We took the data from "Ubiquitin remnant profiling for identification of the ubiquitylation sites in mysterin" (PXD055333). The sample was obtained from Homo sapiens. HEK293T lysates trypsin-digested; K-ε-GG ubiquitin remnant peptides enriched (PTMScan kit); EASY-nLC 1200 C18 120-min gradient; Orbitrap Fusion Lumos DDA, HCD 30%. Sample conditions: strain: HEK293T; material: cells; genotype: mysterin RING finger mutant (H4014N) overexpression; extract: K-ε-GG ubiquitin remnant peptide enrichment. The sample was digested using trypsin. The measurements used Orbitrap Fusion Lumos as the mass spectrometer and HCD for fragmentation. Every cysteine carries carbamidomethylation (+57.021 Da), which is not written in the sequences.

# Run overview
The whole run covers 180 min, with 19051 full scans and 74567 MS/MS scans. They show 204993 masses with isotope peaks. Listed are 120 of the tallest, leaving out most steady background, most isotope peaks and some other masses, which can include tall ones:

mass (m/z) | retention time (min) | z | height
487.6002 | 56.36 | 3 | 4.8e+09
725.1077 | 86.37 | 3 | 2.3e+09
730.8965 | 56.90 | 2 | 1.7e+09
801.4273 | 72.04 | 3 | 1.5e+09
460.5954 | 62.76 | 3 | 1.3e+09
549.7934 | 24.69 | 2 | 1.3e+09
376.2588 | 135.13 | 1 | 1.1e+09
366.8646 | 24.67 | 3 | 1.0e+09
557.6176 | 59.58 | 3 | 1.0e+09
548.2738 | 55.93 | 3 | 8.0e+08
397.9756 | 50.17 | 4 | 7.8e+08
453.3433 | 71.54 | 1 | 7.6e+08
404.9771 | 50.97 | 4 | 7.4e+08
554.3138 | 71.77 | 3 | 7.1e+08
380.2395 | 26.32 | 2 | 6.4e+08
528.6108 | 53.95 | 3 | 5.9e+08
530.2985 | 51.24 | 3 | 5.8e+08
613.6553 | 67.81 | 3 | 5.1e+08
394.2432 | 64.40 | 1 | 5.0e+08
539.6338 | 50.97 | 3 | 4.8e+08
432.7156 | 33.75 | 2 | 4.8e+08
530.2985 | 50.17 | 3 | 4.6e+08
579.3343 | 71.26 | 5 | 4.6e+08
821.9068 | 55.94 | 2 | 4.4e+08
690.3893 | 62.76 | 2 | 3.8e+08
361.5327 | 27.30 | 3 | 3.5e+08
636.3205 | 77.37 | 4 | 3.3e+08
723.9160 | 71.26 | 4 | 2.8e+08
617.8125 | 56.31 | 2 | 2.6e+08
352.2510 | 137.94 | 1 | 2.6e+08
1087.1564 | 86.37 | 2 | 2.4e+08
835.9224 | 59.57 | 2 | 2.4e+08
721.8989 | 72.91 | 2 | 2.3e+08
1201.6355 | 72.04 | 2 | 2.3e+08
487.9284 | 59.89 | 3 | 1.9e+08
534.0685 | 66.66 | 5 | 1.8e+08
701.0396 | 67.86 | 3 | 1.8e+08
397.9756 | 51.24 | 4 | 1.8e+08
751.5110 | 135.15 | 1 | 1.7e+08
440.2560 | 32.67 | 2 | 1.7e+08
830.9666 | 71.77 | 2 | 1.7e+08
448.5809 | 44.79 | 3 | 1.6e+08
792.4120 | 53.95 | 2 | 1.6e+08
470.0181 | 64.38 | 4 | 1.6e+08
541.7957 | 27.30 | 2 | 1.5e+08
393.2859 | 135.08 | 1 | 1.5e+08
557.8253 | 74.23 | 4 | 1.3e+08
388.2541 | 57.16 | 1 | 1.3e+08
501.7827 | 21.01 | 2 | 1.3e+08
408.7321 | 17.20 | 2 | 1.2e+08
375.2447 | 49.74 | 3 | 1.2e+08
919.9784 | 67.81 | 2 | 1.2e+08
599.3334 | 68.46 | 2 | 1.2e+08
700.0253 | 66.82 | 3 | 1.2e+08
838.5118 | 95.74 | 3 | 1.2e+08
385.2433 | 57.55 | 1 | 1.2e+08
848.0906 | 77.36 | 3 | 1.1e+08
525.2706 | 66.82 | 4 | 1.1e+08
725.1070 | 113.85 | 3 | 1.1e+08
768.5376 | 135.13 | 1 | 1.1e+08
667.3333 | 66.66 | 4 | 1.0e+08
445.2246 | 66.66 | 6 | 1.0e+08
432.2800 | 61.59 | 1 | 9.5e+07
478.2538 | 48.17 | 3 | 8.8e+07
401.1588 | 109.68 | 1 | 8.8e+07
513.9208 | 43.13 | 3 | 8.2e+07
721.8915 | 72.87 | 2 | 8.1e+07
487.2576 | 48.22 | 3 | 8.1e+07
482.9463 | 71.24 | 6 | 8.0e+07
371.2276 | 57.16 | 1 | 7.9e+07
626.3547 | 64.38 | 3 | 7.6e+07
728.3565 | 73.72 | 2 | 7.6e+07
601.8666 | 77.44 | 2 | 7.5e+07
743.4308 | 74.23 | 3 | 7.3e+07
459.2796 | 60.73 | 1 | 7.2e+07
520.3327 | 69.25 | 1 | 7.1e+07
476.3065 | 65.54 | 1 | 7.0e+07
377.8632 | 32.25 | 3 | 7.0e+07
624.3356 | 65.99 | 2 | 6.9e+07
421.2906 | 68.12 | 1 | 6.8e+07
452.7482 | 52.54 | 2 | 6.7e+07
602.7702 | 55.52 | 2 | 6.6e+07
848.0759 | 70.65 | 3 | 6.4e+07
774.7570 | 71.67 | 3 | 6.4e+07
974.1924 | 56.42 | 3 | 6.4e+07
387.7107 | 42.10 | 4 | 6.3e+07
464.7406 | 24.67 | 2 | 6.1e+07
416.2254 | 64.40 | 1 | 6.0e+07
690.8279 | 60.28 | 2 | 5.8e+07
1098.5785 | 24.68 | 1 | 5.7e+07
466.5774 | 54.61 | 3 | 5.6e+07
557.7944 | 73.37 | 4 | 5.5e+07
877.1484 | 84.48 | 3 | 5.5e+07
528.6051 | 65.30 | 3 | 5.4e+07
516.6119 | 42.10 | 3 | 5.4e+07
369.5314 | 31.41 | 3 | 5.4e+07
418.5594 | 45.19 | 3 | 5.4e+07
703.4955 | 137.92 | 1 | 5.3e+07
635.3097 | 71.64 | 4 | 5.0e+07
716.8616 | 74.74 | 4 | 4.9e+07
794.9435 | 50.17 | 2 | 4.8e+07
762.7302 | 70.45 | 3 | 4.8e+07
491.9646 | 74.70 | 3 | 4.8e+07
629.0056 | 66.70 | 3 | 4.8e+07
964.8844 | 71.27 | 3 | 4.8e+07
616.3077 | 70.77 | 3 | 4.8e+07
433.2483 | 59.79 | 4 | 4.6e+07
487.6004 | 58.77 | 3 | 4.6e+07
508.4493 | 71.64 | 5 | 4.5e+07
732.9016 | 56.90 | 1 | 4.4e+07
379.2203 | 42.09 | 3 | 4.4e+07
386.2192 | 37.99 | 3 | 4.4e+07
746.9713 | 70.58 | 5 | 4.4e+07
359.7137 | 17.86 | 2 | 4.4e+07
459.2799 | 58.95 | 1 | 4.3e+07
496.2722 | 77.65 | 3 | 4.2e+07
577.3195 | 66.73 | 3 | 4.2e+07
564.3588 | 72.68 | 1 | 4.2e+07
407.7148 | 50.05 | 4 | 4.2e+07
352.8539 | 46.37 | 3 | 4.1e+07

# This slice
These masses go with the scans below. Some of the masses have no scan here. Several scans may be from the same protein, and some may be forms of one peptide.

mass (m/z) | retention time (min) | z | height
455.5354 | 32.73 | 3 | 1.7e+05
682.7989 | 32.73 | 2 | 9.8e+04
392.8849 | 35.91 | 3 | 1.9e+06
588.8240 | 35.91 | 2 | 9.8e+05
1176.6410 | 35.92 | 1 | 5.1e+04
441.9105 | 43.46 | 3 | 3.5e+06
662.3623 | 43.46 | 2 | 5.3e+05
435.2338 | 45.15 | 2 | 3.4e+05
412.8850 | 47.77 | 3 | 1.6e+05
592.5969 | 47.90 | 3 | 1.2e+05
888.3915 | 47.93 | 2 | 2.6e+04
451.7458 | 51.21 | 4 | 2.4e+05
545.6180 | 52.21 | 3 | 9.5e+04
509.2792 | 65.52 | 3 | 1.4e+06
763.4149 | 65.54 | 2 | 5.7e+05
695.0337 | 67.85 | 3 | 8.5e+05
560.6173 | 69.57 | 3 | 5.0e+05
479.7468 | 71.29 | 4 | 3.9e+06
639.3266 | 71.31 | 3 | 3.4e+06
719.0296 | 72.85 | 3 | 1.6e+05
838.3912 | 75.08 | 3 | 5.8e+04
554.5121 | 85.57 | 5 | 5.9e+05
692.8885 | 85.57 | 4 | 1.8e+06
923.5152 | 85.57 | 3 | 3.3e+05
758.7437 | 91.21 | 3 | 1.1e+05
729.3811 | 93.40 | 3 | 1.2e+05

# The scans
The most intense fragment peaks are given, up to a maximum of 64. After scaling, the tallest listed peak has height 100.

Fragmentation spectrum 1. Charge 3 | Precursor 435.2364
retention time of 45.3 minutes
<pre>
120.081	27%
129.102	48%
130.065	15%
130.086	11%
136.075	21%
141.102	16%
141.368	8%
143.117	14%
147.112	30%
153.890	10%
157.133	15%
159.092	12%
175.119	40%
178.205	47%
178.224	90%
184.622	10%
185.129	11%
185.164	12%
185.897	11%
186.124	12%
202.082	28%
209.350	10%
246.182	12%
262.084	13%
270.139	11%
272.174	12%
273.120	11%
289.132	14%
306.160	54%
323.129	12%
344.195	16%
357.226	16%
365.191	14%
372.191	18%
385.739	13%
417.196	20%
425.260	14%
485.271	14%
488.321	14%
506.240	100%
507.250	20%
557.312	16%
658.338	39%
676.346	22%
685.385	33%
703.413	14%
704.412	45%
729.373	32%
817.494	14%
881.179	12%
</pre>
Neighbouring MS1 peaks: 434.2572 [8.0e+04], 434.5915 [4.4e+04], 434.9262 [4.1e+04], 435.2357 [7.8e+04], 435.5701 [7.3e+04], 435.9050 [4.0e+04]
Best match: KK[+114.0429]WAGLAEMR (confidence 0.50); alternatively K[+114.0429]KWAGLAEMR (confidence 0.45)
Localization is not certain.
What each peak is for the first candidate:
y4+	506.240
y2+	306.160
y1+	175.119
y6-H2O+	658.338
b5+	685.385
y7-H2O+	729.373
y6+	676.346
y3-H2O+	417.196
y2-NH3+	289.132
y7-H2O++	365.191
imm W	159.092
b2++	186.124

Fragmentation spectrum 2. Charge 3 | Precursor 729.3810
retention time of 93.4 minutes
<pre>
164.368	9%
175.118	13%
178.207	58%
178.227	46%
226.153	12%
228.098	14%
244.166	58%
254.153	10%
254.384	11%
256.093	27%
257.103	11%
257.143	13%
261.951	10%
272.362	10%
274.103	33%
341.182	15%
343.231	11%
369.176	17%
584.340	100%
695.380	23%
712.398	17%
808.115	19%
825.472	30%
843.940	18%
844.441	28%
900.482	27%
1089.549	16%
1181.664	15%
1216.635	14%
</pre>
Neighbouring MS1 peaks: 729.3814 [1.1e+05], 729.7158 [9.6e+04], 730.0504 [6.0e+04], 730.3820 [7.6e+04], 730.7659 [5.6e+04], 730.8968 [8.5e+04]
Best match: DGTILCTLMNK[+114.0429]LQPGSVPK (confidence 0.99)
What each peak is:
y6+	584.340
y2+	244.166
b3+	274.103
y14++ M+1	844.441
b3-H2O+	256.093
y15++	900.482
y7-NH3+	695.380
y14++	843.940
b4-H2O+	369.176
y7+	712.398
int. PGSV	341.182
y10+	1181.664
y2-H2O+	226.153
y3+	343.231

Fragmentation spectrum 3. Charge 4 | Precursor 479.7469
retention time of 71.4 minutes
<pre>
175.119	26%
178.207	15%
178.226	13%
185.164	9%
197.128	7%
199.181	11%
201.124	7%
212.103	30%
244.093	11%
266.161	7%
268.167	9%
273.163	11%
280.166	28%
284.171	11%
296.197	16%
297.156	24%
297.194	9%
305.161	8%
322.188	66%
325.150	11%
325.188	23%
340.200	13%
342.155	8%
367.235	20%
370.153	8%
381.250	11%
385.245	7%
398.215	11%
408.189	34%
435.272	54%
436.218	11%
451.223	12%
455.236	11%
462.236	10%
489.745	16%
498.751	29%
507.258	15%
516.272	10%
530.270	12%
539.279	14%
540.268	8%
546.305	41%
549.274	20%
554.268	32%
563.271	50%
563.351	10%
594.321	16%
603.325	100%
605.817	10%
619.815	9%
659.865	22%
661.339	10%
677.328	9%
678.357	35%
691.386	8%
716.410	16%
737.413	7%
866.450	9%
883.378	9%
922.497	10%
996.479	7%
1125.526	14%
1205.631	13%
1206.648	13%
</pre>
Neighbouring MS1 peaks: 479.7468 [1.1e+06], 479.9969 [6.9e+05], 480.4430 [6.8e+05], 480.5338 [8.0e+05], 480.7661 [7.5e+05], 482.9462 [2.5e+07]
Best match: K[+114.0429]PLFHGDSEIDQLFR (confidence 0.99)
What each peak is:
y2+	322.188
y3+	435.272
b9++	563.271
y4-NH3+	546.305
y5+	678.357
b9-H2O++	554.268
b8++	498.751
y1+	175.119
b8-H2O++	489.745
b9+	1125.526
b2+	340.200
b7++	455.236
y5-NH3+	661.339
b11++	677.328
b10++	619.815
y2-NH3+	305.161
int. FHG	342.155
b5+	737.413
b8+	996.479

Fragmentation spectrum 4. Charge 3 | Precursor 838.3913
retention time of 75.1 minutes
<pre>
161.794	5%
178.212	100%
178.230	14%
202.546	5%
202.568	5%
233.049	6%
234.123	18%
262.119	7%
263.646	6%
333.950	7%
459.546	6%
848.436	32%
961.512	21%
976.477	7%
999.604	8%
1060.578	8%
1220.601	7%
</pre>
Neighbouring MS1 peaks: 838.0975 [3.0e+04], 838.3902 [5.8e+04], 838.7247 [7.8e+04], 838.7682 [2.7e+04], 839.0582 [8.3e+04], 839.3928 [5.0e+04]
Best match: NFDDATMK[+114.0429]AGQCVIGLQMGTNK (confidence 0.60)
What each peak is:
y8+	848.436
y9+	961.512
a2+	234.123
y10+	1060.578
b2+	262.119
y11+	1220.601

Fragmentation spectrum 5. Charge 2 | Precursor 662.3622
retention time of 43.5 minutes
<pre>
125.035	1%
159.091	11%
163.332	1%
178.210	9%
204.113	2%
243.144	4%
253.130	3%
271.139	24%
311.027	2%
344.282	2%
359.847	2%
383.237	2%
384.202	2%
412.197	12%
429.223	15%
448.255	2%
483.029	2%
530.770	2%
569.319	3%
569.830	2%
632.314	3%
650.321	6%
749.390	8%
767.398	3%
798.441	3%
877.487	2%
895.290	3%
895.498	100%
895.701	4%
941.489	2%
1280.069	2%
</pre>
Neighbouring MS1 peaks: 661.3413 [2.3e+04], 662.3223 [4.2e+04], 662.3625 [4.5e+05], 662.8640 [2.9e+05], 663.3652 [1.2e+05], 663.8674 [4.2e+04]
Best match: WK[+114.0429]PGSLASHVK (confidence 0.90)
What each peak is:
y9+	895.498
b2+	429.223
b2-NH3+	412.197
imm W	159.091
y10++	569.319
y8+	798.441
y9-H2O+	877.487
y3+	383.237
y9++	448.255
b8+	941.489
b9-H2O++	530.770

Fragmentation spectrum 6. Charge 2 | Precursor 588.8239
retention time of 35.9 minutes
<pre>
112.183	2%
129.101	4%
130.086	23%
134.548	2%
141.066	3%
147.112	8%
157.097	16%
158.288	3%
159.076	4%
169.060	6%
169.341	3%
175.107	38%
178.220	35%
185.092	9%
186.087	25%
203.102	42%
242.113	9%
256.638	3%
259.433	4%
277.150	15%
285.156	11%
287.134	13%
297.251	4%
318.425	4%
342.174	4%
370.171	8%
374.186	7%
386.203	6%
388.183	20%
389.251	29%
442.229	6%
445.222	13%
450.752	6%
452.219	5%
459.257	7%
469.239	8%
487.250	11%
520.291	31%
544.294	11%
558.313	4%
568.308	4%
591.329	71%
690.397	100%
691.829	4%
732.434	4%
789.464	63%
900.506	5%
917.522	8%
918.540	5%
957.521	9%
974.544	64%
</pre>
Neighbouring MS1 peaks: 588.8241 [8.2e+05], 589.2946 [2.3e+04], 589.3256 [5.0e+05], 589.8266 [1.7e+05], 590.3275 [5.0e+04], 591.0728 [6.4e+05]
Best match: TTGQVVAMK[+114.0429]K (confidence 0.99)
What each peak is:
y5+	690.397
y4+	591.329
y8+	974.544
y6+	789.464
b2+	203.102
a2+	175.107
y3+	520.291
y2+	389.251
int. GQ	186.087
y1-NH3+	130.086
b4+	388.183
int. AMK[+114.0429]	445.222
int. TGQ	287.134
b5+	487.250
int. VAMK[+114.0429]	544.294
int. GQV	285.156
y8-NH3+	957.521
b3-H2O+	242.113
b2-H2O+	185.092
y1+	147.112
b5-H2O+	469.239
b4-H2O+	370.171
y7+	917.522
a5+	459.257
int. MK[+114.0429]	374.186
int. TGQV	386.203
y7-NH3++	450.752
y7-NH3+	900.506
b6-H2O+	568.308
int. TG	159.076
y1-H2O+	129.101
int. TG-H2O	141.066

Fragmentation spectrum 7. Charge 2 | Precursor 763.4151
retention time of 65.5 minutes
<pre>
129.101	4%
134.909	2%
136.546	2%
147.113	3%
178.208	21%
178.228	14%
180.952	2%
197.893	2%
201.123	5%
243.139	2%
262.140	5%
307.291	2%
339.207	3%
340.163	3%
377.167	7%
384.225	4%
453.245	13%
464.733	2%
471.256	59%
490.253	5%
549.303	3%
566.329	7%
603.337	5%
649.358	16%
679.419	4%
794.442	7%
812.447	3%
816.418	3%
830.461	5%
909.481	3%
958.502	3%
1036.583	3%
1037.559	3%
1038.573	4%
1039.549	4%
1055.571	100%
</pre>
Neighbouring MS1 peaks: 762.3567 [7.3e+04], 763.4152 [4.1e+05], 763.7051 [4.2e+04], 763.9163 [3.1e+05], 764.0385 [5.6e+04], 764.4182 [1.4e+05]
Best match: DLK[+114.0429]PQNLLIDDK (confidence 0.99)
What each peak is:
y9+	1055.571
b3+	471.256
y10++	649.358
b3-H2O+	453.245
b9-H2O++	566.329
y3+	377.167
y2+	262.140
y7+	830.461
a2+	201.123
y4+	490.253
y5+	603.337
y1-H2O+	129.101
y1+	147.113
y9-H2O+	1037.559
y7-H2O+	812.447
int. PQN	340.163
b8+	1036.583

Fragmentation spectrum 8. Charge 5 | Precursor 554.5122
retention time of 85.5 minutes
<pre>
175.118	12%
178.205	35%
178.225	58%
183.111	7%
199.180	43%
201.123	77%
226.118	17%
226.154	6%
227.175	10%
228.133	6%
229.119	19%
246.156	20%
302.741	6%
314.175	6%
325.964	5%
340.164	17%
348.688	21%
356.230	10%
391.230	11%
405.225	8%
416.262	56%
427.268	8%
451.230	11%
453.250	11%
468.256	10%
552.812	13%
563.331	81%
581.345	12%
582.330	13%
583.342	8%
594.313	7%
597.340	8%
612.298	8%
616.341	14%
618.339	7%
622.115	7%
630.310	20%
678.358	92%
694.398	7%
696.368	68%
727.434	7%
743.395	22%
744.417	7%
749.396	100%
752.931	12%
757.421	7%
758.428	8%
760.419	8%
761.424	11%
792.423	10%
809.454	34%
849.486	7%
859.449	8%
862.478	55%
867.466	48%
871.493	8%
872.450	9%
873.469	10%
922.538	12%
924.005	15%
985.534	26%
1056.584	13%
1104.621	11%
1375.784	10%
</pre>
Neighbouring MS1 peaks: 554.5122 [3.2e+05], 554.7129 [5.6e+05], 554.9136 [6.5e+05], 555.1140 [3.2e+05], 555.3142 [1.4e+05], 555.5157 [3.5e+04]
Best match: DLKPQNLLIDDKGTIK[+114.0429]LADFGLAR (confidence 0.98)
What each peak is:
y7+	749.396
y6+	678.358
y5+	563.331
a2+	201.123
b6+	696.368
y4+	416.262
y8+	862.478
y15++	867.466
int. LL-CO	199.180
b7+	809.454
b6++	348.688
y2+	246.156
b2+	229.119
int. PQN	340.164
int. PQ	226.118
y16++	924.005
y16+++	616.341
y9++	552.812
b5+	582.330
y1+	175.118
b8+	922.538
y9+	1104.621
int. PQNL	453.250
b7-NH3+	792.423
int. LL	227.175
int. KPQN	468.256
y12+	1375.784
int. IK[+114.0429]	356.230
b7++	405.225
int. K[+114.0429]LA	427.268
int. KP	226.154
int. NL	228.133

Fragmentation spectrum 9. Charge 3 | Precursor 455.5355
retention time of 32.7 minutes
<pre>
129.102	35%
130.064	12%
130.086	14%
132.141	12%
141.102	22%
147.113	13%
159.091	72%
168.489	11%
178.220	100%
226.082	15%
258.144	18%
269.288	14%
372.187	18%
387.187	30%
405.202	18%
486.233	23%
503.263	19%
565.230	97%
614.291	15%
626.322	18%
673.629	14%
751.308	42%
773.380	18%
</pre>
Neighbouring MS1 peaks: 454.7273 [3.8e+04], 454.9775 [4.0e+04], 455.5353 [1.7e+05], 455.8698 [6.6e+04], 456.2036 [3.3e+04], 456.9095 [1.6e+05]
Best match: K[+114.0429]ENQWCEEK (confidence 0.99)
What each peak is:
y4+	565.230
imm W	159.091
y5+	751.308
y1-H2O+	129.102
y3-H2O+	387.187
b3+	486.233
y3+	405.202
b2+	372.187
y2-H2O+	258.144
b4+	614.291
y1-NH3+	130.086
y1+	147.113

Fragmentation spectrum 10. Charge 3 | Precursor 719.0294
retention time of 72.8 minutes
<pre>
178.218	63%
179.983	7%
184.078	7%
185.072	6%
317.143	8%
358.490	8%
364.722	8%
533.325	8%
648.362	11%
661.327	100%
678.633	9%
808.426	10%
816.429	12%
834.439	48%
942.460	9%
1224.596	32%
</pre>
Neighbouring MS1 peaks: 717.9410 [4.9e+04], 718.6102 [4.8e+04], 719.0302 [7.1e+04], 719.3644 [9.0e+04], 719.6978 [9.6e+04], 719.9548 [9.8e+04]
Best match: K[+114.0429]YLDSIPPGQYMDSSLVK (confidence 0.90)
What each peak is:
y12++	661.327
b6+	834.439
y11+	1224.596
b6-H2O+	816.429
y6+	648.362
y8+	942.460
y5+	533.325

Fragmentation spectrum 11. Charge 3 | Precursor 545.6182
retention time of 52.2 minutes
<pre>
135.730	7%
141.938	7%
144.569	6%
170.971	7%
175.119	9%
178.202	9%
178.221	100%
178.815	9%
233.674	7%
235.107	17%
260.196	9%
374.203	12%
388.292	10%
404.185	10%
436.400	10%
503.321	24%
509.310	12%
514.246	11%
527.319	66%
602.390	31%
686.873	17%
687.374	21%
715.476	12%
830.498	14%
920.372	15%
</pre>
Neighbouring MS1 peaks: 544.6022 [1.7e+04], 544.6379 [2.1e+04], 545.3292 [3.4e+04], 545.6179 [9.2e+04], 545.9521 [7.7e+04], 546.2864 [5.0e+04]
Best match: FDGK[+114.0429]NEDLVDKIK (confidence 0.99)
What each peak is:
y5+	602.390
y4+	503.321
y11++ M+1	687.374
a2+	235.107
y11++	686.873
b7+	920.372
y7+	830.498
y6+	715.476
y3+	388.292
y2+	260.196

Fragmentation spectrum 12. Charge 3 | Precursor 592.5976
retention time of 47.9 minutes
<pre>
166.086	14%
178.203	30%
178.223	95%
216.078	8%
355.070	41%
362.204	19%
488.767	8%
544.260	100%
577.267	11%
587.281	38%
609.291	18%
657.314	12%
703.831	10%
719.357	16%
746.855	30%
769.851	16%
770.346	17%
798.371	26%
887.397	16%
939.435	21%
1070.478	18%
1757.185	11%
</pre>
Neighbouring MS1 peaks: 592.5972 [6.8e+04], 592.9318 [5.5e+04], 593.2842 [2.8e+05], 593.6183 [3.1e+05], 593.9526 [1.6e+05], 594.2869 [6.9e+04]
Best match: ATCMK[+114.0429]MGYEEVSQK (confidence 0.90)
What each peak is:
y8+	939.435
y3+	362.204
y9+	1070.478
y6+	719.357

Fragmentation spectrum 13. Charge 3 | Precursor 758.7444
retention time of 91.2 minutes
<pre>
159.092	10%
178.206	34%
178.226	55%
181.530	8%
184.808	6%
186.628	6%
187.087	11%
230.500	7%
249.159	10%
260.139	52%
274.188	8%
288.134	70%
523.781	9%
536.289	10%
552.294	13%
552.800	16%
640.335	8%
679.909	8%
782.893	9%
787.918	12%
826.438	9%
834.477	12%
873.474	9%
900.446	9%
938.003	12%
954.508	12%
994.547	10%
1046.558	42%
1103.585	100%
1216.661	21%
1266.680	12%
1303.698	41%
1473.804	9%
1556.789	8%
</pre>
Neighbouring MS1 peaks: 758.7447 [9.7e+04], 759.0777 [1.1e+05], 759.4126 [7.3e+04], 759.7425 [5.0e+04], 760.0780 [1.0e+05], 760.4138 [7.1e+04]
Best match: TWIEGLTGLSIGPDFQK[+114.0429]GLK (confidence 0.75); alternatively TWIEGLTGLSIGPDFQKGLK[+114.0429] (confidence 0.15)
Localization is not certain.
What each peak is for the first candidate:
y9+	1103.585
b2+	288.134
a2+	260.139
y8+	1046.558
y11+	1303.698
y10+	1216.661
y9++ M+1	552.800
y9++	552.294
y6+	834.477
y14++	787.918
imm W	159.092
y13+	1473.804
y8++	523.781

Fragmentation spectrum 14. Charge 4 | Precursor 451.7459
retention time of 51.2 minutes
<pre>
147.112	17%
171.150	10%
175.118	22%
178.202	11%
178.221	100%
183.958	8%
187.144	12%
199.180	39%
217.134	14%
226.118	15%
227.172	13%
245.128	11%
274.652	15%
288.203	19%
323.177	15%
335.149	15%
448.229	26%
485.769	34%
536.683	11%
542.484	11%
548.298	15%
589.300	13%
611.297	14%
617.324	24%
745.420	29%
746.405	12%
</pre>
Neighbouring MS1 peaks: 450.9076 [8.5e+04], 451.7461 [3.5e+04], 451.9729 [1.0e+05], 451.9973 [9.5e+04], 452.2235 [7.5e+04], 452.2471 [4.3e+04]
Best match: LLSK[+114.0429]YDPQKEAELR (confidence 0.90)
What each peak is:
a2+	199.180
y8++	485.769
y6+	745.420
y5+	617.324
y1+	175.118
y2+	288.203

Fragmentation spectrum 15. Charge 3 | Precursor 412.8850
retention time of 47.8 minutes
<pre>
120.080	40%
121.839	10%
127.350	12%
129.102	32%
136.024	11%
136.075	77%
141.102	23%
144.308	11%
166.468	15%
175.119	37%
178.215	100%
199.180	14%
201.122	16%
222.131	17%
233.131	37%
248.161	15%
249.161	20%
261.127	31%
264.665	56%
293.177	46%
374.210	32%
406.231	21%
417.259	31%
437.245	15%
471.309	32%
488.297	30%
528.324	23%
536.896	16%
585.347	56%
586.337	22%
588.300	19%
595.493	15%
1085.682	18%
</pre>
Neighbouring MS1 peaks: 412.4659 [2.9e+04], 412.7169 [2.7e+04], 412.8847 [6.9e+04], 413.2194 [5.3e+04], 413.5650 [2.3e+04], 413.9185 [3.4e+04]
Best match: M[+15.9949]LIYDPAK[+114.0429]R (confidence 0.99)
What each peak is:
imm Y	136.075
y4+	585.347
y4++	293.177
a2+	233.131
y1+	175.119
b3+	374.210
y2+	417.259
b2+	261.127
y3+	488.297
b5-CH4SO+	588.300

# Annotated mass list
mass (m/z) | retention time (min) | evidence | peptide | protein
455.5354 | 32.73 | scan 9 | K[+114.0429]ENQWCEEK | SKP1
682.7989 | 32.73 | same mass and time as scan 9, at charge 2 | K[+114.0429]ENQWCEEK | SKP1
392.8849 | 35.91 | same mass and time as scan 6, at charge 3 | TTGQVVAMK[+114.0429]K | CDK1
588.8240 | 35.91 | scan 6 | TTGQVVAMK[+114.0429]K | CDK1
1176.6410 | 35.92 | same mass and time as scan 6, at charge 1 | TTGQVVAMK[+114.0429]K | CDK1
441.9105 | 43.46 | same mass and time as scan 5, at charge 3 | WK[+114.0429]PGSLASHVK | CDK1
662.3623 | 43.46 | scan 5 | WK[+114.0429]PGSLASHVK | CDK1
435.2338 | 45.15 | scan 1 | KK[+114.0429]WAGLAEMR (site uncertain) | OTULIN
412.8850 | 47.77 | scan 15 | M[+15.9949]LIYDPAK[+114.0429]R | CDK1
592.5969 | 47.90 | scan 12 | ATCMK[+114.0429]MGYEEVSQK | OTULIN
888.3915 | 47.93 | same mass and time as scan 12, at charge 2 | ATCMK[+114.0429]MGYEEVSQK | OTULIN
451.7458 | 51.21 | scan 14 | LLSK[+114.0429]YDPQKEAELR | CNN2
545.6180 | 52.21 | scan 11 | FDGK[+114.0429]NEDLVDKIK | OTULIN
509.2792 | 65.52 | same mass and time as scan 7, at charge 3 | DLK[+114.0429]PQNLLIDDK | CDK1
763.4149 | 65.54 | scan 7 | DLK[+114.0429]PQNLLIDDK | CDK1
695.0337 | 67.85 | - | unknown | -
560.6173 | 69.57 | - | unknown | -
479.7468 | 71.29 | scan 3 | K[+114.0429]PLFHGDSEIDQLFR | CDK1
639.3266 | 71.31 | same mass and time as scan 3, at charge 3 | K[+114.0429]PLFHGDSEIDQLFR | CDK1
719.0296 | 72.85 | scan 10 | K[+114.0429]YLDSIPPGQYMDSSLVK | CDK1
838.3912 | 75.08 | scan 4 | NFDDATMK[+114.0429]AGQCVIGLQMGTNK (uncertain) | CNN2, if the peptide is right
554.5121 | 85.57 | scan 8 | DLKPQNLLIDDKGTIK[+114.0429]LADFGLAR | CDK1
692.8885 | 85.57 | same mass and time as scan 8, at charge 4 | DLKPQNLLIDDKGTIK[+114.0429]LADFGLAR | CDK1
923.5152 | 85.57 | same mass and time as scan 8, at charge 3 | DLKPQNLLIDDKGTIK[+114.0429]LADFGLAR | CDK1
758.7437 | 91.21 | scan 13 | TWIEGLTGLSIGPDFQK[+114.0429]GLK (site uncertain) | CNN2
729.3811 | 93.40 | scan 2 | DGTILCTLMNK[+114.0429]LQPGSVPK | CNN2

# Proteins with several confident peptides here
- Scans 1, 11 and 12: 3 peptides of Ubiquitin thioesterase otulin (OTULIN, Q96BN8). These scans cover residues 103-116, 177-189 and 197-206 of its 352 residues.
- Scans 2, 13 and 14: 3 peptides of Calponin-2 (CNN2, Q99439). These scans cover residues 22-74 of its 309 residues. Scan 4 may belong here too.
- Scans 3, 5, 6, 7, 8, 10 and 15: 7 peptides of Cyclin-dependent kinase 1 (CDK1, P06493). These scans cover residues 25-34, 89-106, 128-151, 201-215, 244-254 and 267-275 of its 297 residues.